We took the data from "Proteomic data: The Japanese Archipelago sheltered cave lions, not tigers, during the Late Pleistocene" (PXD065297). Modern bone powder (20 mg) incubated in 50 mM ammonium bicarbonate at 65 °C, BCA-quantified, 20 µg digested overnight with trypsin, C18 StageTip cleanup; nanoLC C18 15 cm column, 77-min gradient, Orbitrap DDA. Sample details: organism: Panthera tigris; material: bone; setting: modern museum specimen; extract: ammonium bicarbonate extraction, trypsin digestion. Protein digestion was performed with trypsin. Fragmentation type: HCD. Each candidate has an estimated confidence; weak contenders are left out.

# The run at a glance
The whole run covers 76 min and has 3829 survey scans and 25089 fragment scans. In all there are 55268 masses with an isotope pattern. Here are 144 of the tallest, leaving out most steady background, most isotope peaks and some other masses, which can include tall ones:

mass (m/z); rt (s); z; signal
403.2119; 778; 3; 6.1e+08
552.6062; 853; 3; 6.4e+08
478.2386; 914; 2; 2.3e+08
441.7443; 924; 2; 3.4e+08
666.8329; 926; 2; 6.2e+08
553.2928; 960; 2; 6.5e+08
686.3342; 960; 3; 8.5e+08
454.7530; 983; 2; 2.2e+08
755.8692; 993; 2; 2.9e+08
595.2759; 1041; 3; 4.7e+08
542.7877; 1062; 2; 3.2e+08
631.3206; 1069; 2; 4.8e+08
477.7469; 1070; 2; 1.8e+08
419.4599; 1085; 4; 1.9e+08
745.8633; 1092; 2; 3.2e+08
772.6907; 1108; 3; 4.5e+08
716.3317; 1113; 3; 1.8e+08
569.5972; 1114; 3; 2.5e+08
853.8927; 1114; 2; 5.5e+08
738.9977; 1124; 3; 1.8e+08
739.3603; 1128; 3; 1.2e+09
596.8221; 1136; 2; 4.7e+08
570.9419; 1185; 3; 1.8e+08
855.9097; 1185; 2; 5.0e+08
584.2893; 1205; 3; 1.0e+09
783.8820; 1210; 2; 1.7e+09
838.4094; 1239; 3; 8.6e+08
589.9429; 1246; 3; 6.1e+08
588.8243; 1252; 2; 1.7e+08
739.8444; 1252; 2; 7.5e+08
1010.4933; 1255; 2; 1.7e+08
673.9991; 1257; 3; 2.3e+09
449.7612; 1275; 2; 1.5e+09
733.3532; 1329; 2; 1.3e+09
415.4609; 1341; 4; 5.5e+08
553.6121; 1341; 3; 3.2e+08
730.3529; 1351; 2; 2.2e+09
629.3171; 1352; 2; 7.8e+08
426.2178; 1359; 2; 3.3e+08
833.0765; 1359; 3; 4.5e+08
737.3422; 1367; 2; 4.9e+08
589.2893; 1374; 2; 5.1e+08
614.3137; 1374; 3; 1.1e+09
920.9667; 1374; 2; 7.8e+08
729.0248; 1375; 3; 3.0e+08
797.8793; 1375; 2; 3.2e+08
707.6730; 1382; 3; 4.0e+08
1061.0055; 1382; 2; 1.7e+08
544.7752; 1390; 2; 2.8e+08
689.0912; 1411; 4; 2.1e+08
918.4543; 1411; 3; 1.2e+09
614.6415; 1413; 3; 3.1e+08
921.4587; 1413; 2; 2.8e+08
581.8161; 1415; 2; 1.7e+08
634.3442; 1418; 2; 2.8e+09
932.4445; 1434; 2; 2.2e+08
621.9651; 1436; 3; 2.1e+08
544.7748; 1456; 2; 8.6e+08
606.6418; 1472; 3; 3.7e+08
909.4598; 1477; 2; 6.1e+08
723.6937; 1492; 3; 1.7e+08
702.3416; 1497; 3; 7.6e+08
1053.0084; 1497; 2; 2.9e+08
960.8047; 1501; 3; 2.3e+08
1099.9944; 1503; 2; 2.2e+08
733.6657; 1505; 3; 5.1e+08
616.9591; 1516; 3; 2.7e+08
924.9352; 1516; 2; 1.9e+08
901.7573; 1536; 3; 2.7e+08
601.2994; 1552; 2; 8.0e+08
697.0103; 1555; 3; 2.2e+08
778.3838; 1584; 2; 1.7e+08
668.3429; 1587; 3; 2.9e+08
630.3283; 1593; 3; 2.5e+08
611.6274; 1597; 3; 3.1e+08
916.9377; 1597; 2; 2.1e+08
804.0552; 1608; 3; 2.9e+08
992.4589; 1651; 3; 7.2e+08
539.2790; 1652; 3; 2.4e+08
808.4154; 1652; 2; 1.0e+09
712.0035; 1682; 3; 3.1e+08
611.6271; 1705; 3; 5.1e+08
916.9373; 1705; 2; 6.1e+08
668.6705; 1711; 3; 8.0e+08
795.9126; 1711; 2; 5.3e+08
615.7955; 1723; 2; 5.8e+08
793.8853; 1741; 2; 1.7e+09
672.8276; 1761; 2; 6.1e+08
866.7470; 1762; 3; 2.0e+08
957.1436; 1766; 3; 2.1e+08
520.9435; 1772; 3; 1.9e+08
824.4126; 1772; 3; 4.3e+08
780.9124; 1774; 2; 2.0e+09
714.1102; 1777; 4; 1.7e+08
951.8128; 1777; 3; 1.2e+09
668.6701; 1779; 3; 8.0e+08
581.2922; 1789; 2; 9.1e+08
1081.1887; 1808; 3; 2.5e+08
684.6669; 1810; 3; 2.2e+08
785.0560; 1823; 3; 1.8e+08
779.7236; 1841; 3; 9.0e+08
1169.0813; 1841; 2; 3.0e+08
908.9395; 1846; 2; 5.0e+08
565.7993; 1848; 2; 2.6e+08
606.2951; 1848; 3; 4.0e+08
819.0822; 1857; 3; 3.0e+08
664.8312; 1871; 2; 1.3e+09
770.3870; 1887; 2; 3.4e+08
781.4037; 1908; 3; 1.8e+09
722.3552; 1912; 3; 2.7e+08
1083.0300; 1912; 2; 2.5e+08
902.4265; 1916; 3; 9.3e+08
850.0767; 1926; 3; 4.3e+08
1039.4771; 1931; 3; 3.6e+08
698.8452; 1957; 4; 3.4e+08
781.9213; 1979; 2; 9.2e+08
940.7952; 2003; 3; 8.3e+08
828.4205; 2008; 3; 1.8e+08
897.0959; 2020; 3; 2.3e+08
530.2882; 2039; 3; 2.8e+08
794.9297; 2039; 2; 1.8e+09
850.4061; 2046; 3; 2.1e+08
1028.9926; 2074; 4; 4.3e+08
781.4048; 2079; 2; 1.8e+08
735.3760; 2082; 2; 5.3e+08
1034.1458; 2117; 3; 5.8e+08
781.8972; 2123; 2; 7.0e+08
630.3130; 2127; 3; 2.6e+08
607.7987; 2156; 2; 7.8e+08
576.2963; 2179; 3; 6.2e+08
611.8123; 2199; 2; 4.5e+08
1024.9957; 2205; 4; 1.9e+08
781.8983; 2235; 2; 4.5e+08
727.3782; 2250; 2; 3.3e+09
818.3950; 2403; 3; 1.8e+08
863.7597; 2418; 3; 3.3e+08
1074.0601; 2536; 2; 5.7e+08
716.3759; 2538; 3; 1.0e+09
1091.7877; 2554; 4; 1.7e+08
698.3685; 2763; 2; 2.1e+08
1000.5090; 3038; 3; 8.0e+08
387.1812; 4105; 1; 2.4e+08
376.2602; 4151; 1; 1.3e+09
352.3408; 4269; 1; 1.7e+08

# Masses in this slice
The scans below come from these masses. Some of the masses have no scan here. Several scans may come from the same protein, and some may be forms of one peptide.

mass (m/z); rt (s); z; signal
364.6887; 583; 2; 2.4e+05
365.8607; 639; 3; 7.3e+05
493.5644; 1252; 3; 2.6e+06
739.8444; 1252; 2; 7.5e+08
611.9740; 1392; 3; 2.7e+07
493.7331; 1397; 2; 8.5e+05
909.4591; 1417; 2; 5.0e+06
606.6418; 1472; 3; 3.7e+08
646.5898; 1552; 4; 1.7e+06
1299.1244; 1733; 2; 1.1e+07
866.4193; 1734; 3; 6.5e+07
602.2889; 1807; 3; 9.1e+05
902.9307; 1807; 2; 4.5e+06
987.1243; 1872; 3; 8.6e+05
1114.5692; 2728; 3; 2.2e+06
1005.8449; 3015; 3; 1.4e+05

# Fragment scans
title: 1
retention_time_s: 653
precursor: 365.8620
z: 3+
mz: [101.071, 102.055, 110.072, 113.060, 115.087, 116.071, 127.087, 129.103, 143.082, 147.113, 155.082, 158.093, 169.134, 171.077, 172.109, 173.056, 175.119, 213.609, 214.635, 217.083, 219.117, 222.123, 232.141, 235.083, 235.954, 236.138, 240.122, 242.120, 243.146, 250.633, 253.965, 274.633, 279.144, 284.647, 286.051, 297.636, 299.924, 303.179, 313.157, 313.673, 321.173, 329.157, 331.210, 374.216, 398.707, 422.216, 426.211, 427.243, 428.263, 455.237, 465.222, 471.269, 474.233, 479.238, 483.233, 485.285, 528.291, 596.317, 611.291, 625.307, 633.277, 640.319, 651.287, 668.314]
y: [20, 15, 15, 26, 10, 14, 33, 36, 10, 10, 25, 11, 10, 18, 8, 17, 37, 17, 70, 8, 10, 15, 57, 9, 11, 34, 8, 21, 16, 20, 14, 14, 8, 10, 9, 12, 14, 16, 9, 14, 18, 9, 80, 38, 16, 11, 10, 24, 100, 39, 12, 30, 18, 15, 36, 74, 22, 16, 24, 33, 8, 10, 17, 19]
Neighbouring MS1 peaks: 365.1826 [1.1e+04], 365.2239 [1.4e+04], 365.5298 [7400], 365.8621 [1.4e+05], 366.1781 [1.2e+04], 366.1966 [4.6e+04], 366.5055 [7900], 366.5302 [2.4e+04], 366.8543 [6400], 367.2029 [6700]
Likeliest peptide: GPRGDQGPVGR - confident
Peak labels: [(175.119, "y1"), (232.141, "y2"), (331.210, "y3"), (428.263, "y4"), (214.635, "y4++"), (485.285, "y5"), (243.146, "y5++"), (155.082, "b2"), (483.233, "b5"), (242.120, "b5++"), (611.291, "b6"), (668.314, "b7"), (158.093, "y1-NH3"), (596.317, "y6-NH3"), (465.222, "b5-H2O"), (297.636, "b6-NH3++"), (651.287, "b7-NH3"), (127.087, "a2"), (455.237, "a5"), (640.319, "a7"), (173.056, "internal-GD"), (329.157, "internal-RGD"), (426.211, "internal-PRGD"), (101.071, "Imm-Q")]

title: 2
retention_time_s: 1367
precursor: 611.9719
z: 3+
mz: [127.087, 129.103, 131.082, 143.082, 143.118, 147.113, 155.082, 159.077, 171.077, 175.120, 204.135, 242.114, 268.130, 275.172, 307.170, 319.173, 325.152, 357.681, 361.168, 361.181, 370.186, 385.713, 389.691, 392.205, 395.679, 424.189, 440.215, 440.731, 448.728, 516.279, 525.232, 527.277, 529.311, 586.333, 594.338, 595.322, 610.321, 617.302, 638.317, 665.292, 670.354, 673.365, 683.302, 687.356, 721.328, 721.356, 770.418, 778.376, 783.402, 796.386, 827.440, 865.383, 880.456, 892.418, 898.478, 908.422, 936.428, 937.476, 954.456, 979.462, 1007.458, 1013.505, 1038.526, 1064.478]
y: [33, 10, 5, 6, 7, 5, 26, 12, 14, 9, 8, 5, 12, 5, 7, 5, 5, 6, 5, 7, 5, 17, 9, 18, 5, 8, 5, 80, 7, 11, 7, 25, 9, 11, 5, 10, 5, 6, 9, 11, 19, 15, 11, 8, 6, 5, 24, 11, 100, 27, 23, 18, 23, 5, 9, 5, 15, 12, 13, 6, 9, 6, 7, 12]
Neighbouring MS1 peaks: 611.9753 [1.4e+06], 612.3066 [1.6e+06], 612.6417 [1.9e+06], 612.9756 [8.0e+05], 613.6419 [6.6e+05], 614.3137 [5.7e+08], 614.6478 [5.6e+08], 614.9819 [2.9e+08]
Likeliest peptide: TGP(ox)P(ox)GPSGITGPP(ox)GPP(ox)GAAGK - possible / TGPP(ox)GP(ox)SGITGPP(ox)GPP(ox)GAAGK - unlikely
The fragments leave the site open.
Peak labels for the leading candidate: [(147.113, "y1"), (204.135, "y2"), (275.172, "y3"), (516.279, "y6"), (307.170, "y7++"), (670.354, "y8"), (783.402, "y9"), (392.205, "y9++"), (880.456, "y10"), (440.731, "y10++"), (937.476, "y11"), (1038.526, "y12"), (159.077, "b2"), (683.302, "b8"), (796.386, "b9"), (954.456, "b11"), (129.103, "y1-H2O"), (665.292, "b8-H2O"), (778.376, "b9-H2O"), (131.082, "a2"), (127.087, "internal-GP-CO"), (143.082, "internal-AA"), (155.082, "internal-GP"), (171.077, "internal-GP(ox)"), (242.114, "internal-GPS"), (268.130, "internal-P(ox)GP"), (325.152, "internal-GPP(ox)G"), (525.232, "internal-P(ox)P(ox)GPSG")]

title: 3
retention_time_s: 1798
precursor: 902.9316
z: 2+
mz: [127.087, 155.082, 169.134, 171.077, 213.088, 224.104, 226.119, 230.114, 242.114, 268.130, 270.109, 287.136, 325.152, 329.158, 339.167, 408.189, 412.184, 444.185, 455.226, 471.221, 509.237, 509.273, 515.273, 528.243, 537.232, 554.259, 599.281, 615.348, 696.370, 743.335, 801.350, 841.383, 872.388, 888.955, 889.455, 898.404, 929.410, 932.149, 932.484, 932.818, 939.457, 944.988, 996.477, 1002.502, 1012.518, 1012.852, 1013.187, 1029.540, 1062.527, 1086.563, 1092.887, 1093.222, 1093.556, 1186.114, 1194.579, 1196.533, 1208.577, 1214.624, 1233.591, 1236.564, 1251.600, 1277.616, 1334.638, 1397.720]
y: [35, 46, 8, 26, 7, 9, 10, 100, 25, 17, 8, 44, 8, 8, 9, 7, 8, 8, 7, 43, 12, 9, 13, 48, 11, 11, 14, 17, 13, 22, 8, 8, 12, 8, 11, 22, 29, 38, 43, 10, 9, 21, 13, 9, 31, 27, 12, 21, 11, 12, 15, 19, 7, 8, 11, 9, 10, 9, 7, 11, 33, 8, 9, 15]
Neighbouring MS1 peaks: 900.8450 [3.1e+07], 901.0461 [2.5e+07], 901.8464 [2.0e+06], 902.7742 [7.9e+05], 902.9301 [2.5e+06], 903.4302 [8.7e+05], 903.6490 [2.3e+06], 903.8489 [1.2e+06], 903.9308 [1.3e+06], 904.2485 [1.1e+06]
Likeliest peptide: GENGPVGPTGPVGSAGPSGPN - confident
Peak labels: [(230.114, "y2"), (287.136, "y3"), (471.221, "y5"), (528.243, "y6"), (599.281, "y7"), (743.335, "y9"), (939.457, "y11"), (996.477, "y12"), (1194.579, "y14"), (1251.600, "y15"), (554.259, "b6"), (1062.527, "b12"), (1277.616, "b15"), (1334.638, "b16"), (213.088, "y2-NH3"), (270.109, "y3-NH3"), (1233.591, "y15-H2O"), (537.232, "b6-NH3"), (224.104, "internal-GPS-H2O"), (226.119, "internal-AGP"), (242.114, "internal-GPS"), (339.167, "internal-PSGP"), (509.273, "internal-PVGPTG")]

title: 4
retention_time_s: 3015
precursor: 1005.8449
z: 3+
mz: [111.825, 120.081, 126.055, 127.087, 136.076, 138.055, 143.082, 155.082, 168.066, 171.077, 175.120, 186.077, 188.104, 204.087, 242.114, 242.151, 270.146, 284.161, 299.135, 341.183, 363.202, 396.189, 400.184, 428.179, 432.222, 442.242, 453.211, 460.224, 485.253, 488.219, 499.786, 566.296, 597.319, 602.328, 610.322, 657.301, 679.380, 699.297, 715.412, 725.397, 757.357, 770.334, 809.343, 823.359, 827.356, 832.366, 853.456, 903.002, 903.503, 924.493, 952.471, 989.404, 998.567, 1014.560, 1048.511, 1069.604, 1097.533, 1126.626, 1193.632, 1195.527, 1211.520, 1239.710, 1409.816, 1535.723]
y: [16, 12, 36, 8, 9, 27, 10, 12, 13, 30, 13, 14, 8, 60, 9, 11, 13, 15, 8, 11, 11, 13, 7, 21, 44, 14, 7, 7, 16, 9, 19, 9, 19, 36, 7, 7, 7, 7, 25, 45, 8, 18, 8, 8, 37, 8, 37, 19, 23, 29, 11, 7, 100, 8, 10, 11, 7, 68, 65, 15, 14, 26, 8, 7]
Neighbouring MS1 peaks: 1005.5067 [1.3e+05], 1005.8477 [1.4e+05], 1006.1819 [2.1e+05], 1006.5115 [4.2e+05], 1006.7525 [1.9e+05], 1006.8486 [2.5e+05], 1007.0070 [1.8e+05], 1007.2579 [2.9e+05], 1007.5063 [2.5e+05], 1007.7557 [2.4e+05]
Likeliest peptide: GPSGEP(ox)GTAGP(ox)P(ox)GTP(ox)GPQGLLGAP(ox)GILGLP(ox)GSR - likely
Peak labels: [(175.120, "y1"), (432.222, "y4"), (602.328, "y6"), (715.412, "y7"), (998.567, "y10"), (499.786, "y10++"), (1069.604, "y11"), (1126.626, "y12"), (1239.710, "y13"), (1409.816, "y15"), (903.002, "y19++"), (155.082, "b2"), (242.114, "b3"), (299.135, "b4"), (428.179, "b5"), (699.297, "b8"), (770.334, "b9"), (827.356, "b10"), (1211.520, "b14"), (809.343, "b10-H2O"), (127.087, "a2"), (400.184, "a5"), (143.082, "internal-P(ox)G-CO"), (171.077, "internal-P(ox)G"), (242.151, "internal-LGA"), (284.161, "internal-P(ox)GI"), (341.183, "internal-GLP(ox)G"), (396.189, "internal-P(ox)GPQ"), (453.211, "internal-P(ox)GPQG"), (566.296, "internal-P(ox)GPQGL"), (903.503, "y19++ isotope")]

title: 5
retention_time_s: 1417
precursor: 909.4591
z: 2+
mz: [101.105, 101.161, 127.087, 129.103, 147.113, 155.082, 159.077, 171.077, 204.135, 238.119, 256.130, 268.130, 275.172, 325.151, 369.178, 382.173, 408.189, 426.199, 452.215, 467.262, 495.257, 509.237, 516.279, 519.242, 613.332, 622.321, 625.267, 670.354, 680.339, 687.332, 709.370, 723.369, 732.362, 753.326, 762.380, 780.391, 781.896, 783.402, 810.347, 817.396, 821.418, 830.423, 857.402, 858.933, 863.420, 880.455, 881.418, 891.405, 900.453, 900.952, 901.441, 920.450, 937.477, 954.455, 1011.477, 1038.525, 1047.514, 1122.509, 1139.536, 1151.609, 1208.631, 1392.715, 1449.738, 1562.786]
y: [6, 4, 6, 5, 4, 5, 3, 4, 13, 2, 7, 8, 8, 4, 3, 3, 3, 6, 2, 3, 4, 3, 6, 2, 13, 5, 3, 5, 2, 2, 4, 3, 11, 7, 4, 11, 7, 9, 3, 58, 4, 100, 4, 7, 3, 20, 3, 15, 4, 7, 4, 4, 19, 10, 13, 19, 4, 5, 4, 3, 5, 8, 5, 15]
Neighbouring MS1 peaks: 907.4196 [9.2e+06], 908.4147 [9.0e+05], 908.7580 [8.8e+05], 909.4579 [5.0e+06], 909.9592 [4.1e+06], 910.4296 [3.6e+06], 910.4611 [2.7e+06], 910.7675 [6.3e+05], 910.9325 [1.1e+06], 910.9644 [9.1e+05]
Likeliest peptide: TGPP(ox)GPSGITGPP(ox)GPP(ox)GAAGK - likely
Peak labels: [(147.113, "y1"), (204.135, "y2"), (275.172, "y3"), (516.279, "y6"), (613.332, "y7"), (670.354, "y8"), (783.402, "y9"), (880.455, "y10"), (937.477, "y11"), (1038.525, "y12"), (1151.609, "y13"), (1208.631, "y14"), (1392.715, "y16"), (1449.738, "y17"), (1562.786, "y18"), (781.896, "y18++"), (830.423, "y19++"), (858.933, "y20++"), (159.077, "b2"), (256.130, "b3"), (369.178, "b4"), (426.199, "b5"), (780.391, "b9"), (129.103, "y1-H2O"), (821.418, "y19-H2O++"), (238.119, "b3-H2O"), (408.189, "b5-H2O"), (762.380, "b9-H2O"), (863.420, "b10-H2O"), (920.450, "b11-H2O"), (900.453, "precursor-H2O++"), (900.952, "precursor-NH3++"), (127.087, "internal-GP-CO"), (155.082, "internal-GP"), (171.077, "internal-P(ox)G"), (268.130, "internal-GPP(ox)"), (325.151, "internal-GPP(ox)G"), (452.215, "internal-PP(ox)GPS"), (509.237, "internal-PP(ox)GPSG")]

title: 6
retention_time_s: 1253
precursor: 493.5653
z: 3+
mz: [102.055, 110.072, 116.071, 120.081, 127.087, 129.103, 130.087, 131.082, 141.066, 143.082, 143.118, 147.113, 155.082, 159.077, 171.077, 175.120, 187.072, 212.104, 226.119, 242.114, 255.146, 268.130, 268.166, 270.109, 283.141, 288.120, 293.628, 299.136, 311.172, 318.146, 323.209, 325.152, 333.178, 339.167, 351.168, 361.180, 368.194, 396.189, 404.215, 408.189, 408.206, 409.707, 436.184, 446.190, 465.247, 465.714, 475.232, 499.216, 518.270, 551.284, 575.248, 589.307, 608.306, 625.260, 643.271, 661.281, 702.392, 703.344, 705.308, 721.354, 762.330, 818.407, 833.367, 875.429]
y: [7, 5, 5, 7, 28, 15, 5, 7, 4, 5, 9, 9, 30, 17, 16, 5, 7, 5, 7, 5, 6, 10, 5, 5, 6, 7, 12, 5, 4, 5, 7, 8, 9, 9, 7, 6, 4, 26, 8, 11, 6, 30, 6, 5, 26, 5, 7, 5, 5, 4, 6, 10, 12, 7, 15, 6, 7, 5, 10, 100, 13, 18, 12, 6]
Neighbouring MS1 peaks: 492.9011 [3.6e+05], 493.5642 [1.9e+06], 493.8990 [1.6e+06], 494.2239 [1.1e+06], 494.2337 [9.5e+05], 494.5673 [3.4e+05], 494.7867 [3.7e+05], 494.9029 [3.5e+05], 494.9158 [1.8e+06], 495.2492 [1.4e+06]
Likeliest peptide: TGETGASGPP(ox)GFAGEK - probable
Peak labels: [(147.113, "y1"), (333.178, "y3"), (404.215, "y4"), (551.284, "y5"), (608.306, "y6"), (721.354, "y7"), (361.180, "y7++"), (818.407, "y8"), (409.707, "y8++"), (875.429, "y9"), (159.077, "b2"), (288.120, "b3"), (446.190, "b5"), (661.281, "b8"), (129.103, "y1-H2O"), (130.087, "y1-NH3"), (703.344, "y7-H2O"), (141.066, "b2-H2O"), (270.109, "b3-H2O"), (499.216, "b6-H2O"), (643.271, "b8-H2O"), (131.082, "a2"), (127.087, "internal-GP-CO"), (143.082, "internal-P(ox)G-CO"), (155.082, "internal-GP"), (171.077, "internal-P(ox)G"), (187.072, "internal-GE"), (242.114, "internal-SGP"), (268.130, "internal-GPP(ox)"), (318.146, "internal-P(ox)GF"), (325.152, "internal-GPP(ox)G"), (575.248, "internal-P(ox)GFAGE"), (102.055, "Imm-E"), (120.081, "Imm-F")]

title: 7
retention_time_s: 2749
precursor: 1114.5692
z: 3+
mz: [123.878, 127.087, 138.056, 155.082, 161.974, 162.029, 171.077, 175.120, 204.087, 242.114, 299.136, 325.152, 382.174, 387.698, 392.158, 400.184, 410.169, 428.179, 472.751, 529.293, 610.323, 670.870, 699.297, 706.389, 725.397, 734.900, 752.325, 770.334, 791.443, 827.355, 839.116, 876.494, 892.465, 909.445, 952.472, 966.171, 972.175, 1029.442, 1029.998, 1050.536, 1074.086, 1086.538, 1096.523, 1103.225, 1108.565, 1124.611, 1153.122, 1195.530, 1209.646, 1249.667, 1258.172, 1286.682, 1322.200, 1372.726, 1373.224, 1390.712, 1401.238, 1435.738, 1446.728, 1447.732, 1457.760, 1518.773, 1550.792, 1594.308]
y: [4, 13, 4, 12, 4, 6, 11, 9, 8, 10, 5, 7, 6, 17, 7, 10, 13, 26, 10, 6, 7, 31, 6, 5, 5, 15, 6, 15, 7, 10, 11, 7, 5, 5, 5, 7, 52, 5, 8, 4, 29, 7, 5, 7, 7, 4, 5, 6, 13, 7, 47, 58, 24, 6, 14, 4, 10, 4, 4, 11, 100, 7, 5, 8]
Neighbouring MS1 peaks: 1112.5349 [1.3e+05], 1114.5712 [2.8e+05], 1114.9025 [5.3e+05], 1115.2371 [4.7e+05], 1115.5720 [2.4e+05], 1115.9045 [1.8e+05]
Likeliest peptide: GPSGEP(ox)GTAGPP(ox)GTP(ox)GPQGLLGAP(ox)GILGLP(ox)GSRGER - likely
Peak labels: [(175.120, "y1"), (387.698, "y7++"), (472.751, "y9++"), (529.293, "y10++"), (670.870, "y13++"), (706.389, "y14++"), (734.900, "y15++"), (791.443, "y16++"), (876.494, "y18++"), (1074.086, "y22++"), (1124.611, "y23++"), (1153.122, "y24++"), (1209.646, "y25++"), (1258.172, "y26++"), (1286.682, "y27++"), (1322.200, "y28++"), (1372.726, "y29++"), (1401.238, "y30++"), (1457.760, "y31++"), (1550.792, "y33++"), (1594.308, "y34++"), (155.082, "b2"), (242.114, "b3"), (299.136, "b4"), (428.179, "b5"), (699.297, "b8"), (770.334, "b9"), (827.355, "b10"), (1195.530, "b14"), (1249.667, "y26-NH3++"), (410.169, "b5-H2O"), (752.325, "b9-H2O"), (127.087, "a2"), (400.184, "a5"), (1108.565, "precursor-H2O+++"), (171.077, "internal-P(ox)G"), (325.152, "internal-GPP(ox)G"), (1373.224, "y29++ isotope")]

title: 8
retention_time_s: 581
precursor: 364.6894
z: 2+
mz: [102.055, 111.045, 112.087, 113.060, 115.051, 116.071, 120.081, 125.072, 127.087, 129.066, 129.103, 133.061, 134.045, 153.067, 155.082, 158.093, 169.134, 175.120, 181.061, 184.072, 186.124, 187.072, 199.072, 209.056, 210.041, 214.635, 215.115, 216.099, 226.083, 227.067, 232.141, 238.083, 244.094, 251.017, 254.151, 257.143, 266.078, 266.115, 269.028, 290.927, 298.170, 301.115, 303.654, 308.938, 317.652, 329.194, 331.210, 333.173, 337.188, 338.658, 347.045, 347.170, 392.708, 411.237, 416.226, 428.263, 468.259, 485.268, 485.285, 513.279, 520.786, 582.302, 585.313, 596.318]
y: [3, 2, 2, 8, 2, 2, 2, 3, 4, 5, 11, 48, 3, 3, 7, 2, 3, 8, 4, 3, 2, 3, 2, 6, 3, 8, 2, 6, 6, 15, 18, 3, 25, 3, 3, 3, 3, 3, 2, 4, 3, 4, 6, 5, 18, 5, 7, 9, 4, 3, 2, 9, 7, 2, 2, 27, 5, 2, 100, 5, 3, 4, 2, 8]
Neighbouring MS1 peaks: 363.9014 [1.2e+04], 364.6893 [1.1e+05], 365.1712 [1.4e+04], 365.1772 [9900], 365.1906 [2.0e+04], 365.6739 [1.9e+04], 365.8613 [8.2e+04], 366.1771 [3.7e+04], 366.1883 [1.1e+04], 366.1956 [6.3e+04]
Compared with scan 1, this peptide measures about 367.20 Da lighter. Shared peaks include that scan's y1, y2, y3, y4, y4++ and y5. Moved by the same mass: scan 1's b6 to 244.094 (b2 here), b7 to 301.115 (b3 here).
Likeliest peptide: DQGPVGR - confident
Peak labels: [(175.120, "y1"), (232.141, "y2"), (331.210, "y3"), (428.263, "y4"), (214.635, "y4++"), (485.285, "y5"), (244.094, "b2"), (301.115, "b3"), (158.093, "y1-NH3"), (215.115, "y2-NH3"), (411.237, "y4-NH3"), (468.259, "y5-NH3"), (596.318, "y6-NH3"), (226.083, "b2-H2O"), (227.067, "b2-NH3"), (216.099, "a2"), (127.087, "internal-GP-CO"), (155.082, "internal-GP"), (254.151, "internal-GPV"), (112.087, "Imm-R-NH3")]

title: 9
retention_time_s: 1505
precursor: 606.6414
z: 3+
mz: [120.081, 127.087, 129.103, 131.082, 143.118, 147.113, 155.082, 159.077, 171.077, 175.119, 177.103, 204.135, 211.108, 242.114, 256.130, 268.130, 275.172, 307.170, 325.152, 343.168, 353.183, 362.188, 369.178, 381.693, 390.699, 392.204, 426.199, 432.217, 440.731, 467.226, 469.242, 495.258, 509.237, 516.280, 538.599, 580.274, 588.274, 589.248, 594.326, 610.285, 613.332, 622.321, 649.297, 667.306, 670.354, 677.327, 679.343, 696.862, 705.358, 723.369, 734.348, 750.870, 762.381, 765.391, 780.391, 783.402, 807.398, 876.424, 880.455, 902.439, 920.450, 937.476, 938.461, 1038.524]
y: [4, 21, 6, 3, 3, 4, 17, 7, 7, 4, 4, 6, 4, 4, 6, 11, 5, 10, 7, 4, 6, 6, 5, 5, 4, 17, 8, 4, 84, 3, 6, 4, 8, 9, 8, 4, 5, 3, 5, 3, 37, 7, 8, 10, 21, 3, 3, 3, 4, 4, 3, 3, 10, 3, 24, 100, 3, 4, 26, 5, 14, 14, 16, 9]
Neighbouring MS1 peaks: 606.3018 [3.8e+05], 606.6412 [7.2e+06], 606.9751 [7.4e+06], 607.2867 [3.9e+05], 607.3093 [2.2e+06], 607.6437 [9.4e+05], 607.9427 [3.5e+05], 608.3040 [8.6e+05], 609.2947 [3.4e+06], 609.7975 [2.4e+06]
Likeliest peptide: TGPP(ox)GPSGITGPP(ox)GPP(ox)GAAGK - likely
Peak labels: [(147.113, "y1"), (204.135, "y2"), (275.172, "y3"), (516.280, "y6"), (613.332, "y7"), (307.170, "y7++"), (670.354, "y8"), (783.402, "y9"), (392.204, "y9++"), (880.455, "y10"), (440.731, "y10++"), (937.476, "y11"), (469.242, "y11++"), (1038.524, "y12"), (696.862, "y16++"), (159.077, "b2"), (256.130, "b3"), (369.178, "b4"), (426.199, "b5"), (610.285, "b7"), (667.306, "b8"), (780.391, "b9"), (938.461, "b11"), (129.103, "y1-H2O"), (432.217, "y10-NH3++"), (649.297, "b8-H2O"), (762.381, "b9-H2O"), (920.450, "b11-H2O"), (131.082, "a2"), (127.087, "internal-GP-CO"), (155.082, "internal-GP"), (171.077, "internal-P(ox)G"), (211.108, "internal-PP(ox)"), (242.114, "internal-GPS"), (268.130, "internal-GPP(ox)"), (325.152, "internal-GPP(ox)G"), (467.226, "internal-PP(ox)GAAG"), (509.237, "internal-PP(ox)GPSG")]

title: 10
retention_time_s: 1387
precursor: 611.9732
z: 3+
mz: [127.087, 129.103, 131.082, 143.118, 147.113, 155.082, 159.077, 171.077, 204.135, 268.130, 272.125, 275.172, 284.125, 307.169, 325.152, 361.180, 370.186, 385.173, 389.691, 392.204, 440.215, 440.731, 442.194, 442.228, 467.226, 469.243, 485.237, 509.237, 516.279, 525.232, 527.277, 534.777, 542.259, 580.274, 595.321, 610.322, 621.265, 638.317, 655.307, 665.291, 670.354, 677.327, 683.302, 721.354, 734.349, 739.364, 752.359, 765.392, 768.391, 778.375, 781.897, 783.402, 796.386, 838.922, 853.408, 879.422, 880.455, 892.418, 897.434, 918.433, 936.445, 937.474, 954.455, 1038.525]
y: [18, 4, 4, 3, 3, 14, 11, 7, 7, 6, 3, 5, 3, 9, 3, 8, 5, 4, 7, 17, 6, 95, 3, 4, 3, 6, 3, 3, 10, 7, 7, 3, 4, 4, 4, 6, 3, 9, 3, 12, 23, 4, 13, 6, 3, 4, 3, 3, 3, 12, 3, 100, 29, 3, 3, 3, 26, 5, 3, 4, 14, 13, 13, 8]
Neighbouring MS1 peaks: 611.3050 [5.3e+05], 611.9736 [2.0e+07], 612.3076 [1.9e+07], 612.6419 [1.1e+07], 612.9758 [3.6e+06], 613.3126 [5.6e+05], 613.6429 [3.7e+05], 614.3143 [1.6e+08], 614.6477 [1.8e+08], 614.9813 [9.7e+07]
Likeliest peptide: TGP(ox)P(ox)GPSGITGPP(ox)GPP(ox)GAAGK - likely
Peak labels: [(147.113, "y1"), (204.135, "y2"), (275.172, "y3"), (516.279, "y6"), (307.169, "y7++"), (670.354, "y8"), (783.402, "y9"), (392.204, "y9++"), (880.455, "y10"), (440.731, "y10++"), (937.474, "y11"), (469.243, "y11++"), (1038.525, "y12"), (781.897, "y18++"), (159.077, "b2"), (272.125, "b3"), (385.173, "b4"), (442.194, "b5"), (683.302, "b8"), (796.386, "b9"), (897.434, "b10"), (954.455, "b11"), (129.103, "y1-H2O"), (665.291, "b8-H2O"), (778.375, "b9-H2O"), (879.422, "b10-H2O"), (936.445, "b11-H2O"), (131.082, "a2"), (655.307, "a8"), (768.391, "a9"), (127.087, "internal-GP-CO"), (155.082, "internal-GP"), (171.077, "internal-GP(ox)"), (268.130, "internal-P(ox)GP"), (284.125, "internal-GP(ox)P(ox)"), (325.152, "internal-GPP(ox)G"), (467.226, "internal-PP(ox)GAAG"), (509.237, "internal-P(ox)GPP(ox)GA"), (525.232, "internal-P(ox)P(ox)GPSG")]

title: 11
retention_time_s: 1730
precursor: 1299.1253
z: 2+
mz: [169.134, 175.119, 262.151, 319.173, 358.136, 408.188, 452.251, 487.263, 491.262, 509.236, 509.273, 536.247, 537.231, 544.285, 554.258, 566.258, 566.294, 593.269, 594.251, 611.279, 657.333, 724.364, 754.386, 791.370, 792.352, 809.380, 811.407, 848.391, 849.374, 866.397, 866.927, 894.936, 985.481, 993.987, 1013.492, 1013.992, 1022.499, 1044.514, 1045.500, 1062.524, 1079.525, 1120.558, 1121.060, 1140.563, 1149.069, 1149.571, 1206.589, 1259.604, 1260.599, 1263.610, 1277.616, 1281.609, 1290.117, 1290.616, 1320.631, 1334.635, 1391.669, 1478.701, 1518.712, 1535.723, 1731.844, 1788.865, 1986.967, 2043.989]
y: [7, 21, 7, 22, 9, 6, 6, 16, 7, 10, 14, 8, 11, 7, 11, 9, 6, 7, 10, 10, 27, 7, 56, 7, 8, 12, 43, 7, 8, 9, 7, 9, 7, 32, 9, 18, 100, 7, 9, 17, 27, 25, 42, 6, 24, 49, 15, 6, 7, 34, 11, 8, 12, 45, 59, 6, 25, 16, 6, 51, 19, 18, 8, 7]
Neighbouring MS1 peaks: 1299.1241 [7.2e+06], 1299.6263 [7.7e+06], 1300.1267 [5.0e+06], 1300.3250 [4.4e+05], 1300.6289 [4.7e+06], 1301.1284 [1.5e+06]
Compared with scan 3, the neutral mass is about 792.39 Da heavier. Shared peaks include that scan's b6, b12, b15 and b16. Shifted by that mass: that scan's y2 to 1022.499 (y11 here), y3 to 1079.525 (y12 here), y5 to 1263.610 (y14 here), y6 to 1320.631 (y15 here), y7 to 1391.669 (y16 here).
Likeliest peptide: GENGPVGPTGPVGSAGPSGPNGPP(ox)GPAGSR - probable
Peak labels: [(175.119, "y1"), (262.151, "y2"), (319.173, "y3"), (487.263, "y5"), (544.285, "y6"), (657.333, "y7"), (754.386, "y8"), (811.407, "y9"), (1022.499, "y11"), (1079.525, "y12"), (1263.610, "y14"), (1320.631, "y15"), (1391.669, "y16"), (1478.701, "y17"), (1535.723, "y18"), (1731.844, "y20"), (1788.865, "y21"), (894.936, "y21++"), (1986.967, "y23"), (993.987, "y23++"), (2043.989, "y24"), (1120.558, "y26++"), (1149.069, "y27++"), (358.136, "b4"), (554.258, "b6"), (611.279, "b7"), (809.380, "b9"), (866.397, "b10"), (1062.524, "b12"), (1277.616, "b15"), (1334.635, "b16"), (1518.712, "b18"), (985.481, "y23-NH3++"), (1013.492, "y24-H2O++"), (1013.992, "y24-NH3++"), (1140.563, "y27-NH3++"), (536.247, "b6-H2O"), (537.231, "b6-NH3"), (593.269, "b7-H2O"), (594.251, "b7-NH3"), (791.370, "b9-H2O"), (792.352, "b9-NH3"), (848.391, "b10-H2O"), (849.374, "b10-NH3"), (1044.514, "b12-H2O"), (1045.500, "b12-NH3"), (1259.604, "b15-H2O"), (1260.599, "b15-NH3"), (1290.117, "precursor-H2O++"), (1290.616, "precursor-NH3++"), (452.251, "internal-PVGPT"), (509.273, "internal-PVGPTG"), (1121.060, "y26++ isotope"), (1149.571, "y27++ isotope")]

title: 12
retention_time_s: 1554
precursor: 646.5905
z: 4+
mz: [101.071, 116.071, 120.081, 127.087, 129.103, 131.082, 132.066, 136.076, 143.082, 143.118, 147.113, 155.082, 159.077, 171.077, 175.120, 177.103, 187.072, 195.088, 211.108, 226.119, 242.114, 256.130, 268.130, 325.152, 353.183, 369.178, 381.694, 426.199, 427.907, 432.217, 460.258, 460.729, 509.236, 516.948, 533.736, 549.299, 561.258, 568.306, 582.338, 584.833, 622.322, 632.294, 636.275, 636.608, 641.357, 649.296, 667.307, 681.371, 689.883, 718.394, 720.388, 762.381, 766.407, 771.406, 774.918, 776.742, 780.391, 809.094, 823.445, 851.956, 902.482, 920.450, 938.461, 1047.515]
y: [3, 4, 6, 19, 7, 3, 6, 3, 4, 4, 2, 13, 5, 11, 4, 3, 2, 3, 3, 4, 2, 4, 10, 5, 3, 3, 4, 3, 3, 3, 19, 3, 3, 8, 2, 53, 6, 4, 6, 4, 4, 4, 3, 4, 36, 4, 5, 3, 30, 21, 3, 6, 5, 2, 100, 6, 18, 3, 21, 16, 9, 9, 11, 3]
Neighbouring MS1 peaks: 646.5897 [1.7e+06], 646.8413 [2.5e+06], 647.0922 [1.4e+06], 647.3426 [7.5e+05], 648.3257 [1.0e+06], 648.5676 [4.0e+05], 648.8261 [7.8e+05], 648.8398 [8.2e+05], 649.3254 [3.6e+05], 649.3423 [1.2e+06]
Likeliest peptide: TGPP(ox)GPSGITGPP(ox)GPP(ox)GAAGKEGLRGPR - likely
Peak labels: [(175.120, "y1"), (584.833, "y12++"), (641.357, "y13++"), (427.907, "y13+++"), (689.883, "y14++"), (460.258, "y14+++"), (718.394, "y15++"), (774.918, "y16++"), (516.948, "y16+++"), (823.445, "y17++"), (549.299, "y17+++"), (851.956, "y18++"), (568.306, "y18+++"), (902.482, "y19++"), (776.742, "y25+++"), (809.094, "y26+++"), (159.077, "b2"), (256.130, "b3"), (369.178, "b4"), (426.199, "b5"), (667.307, "b8"), (780.391, "b9"), (938.461, "b11"), (681.371, "y14-NH3++"), (766.407, "y16-NH3++"), (649.296, "b8-H2O"), (762.381, "b9-H2O"), (920.450, "b11-H2O"), (131.082, "a2"), (127.087, "internal-GP-CO"), (143.082, "internal-AA"), (155.082, "internal-GP"), (171.077, "internal-P(ox)G"), (187.072, "internal-EG"), (211.108, "internal-PP(ox)"), (242.114, "internal-GPS"), (268.130, "internal-GPP(ox)"), (325.152, "internal-GPP(ox)G"), (509.236, "internal-PP(ox)GPSG")]

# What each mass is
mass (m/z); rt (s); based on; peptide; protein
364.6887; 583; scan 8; DQGPVGR; COL1A2
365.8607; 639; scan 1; GPRGDQGPVGR; COL1A2
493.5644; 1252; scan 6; TGETGASGPP(ox)GFAGEK; COL1A2
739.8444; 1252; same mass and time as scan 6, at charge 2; TGETGASGPP(ox)GFAGEK; COL1A2
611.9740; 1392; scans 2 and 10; TGP(ox)P(ox)GPSGITGPP(ox)GPP(ox)GAAGK (uncertain); COL1A2, if the peptide is right
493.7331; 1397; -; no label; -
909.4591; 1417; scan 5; TGPP(ox)GPSGITGPP(ox)GPP(ox)GAAGK (uncertain); COL1A2, if the peptide is right
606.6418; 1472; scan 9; TGPP(ox)GPSGITGPP(ox)GPP(ox)GAAGK (uncertain); COL1A2, if the peptide is right
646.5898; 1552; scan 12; TGPP(ox)GPSGITGPP(ox)GPP(ox)GAAGKEGLRGPR (uncertain); COL1A2, if the peptide is right
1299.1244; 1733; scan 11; GENGPVGPTGPVGSAGPSGPNGPP(ox)GPAGSR; COL1A2
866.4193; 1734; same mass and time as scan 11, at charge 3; GENGPVGPTGPVGSAGPSGPNGPP(ox)GPAGSR; COL1A2
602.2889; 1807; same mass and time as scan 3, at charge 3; GENGPVGPTGPVGSAGPSGPN; COL1A2
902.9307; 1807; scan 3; GENGPVGPTGPVGSAGPSGPN; COL1A2
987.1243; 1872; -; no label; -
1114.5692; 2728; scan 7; GPSGEP(ox)GTAGPP(ox)GTP(ox)GPQGLLGAP(ox)GILGLP(ox)GSRGER (uncertain); COL1A2, if the peptide is right
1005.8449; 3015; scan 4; GPSGEP(ox)GTAGP(ox)P(ox)GTP(ox)GPQGLLGAP(ox)GILGLP(ox)GSR (uncertain); COL1A2, if the peptide is right

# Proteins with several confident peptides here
- Scans 1, 3, 6, 8 and 11: 5 peptides of Collagen type I alpha 2 chain (COL1A2, A0A8C8XMR9, Panthera leo). These scans cover residues 749-778 and 821-847 of its 1367 residues. Scans 2, 4, 5, 7, 9, 10 and 12 may belong here too.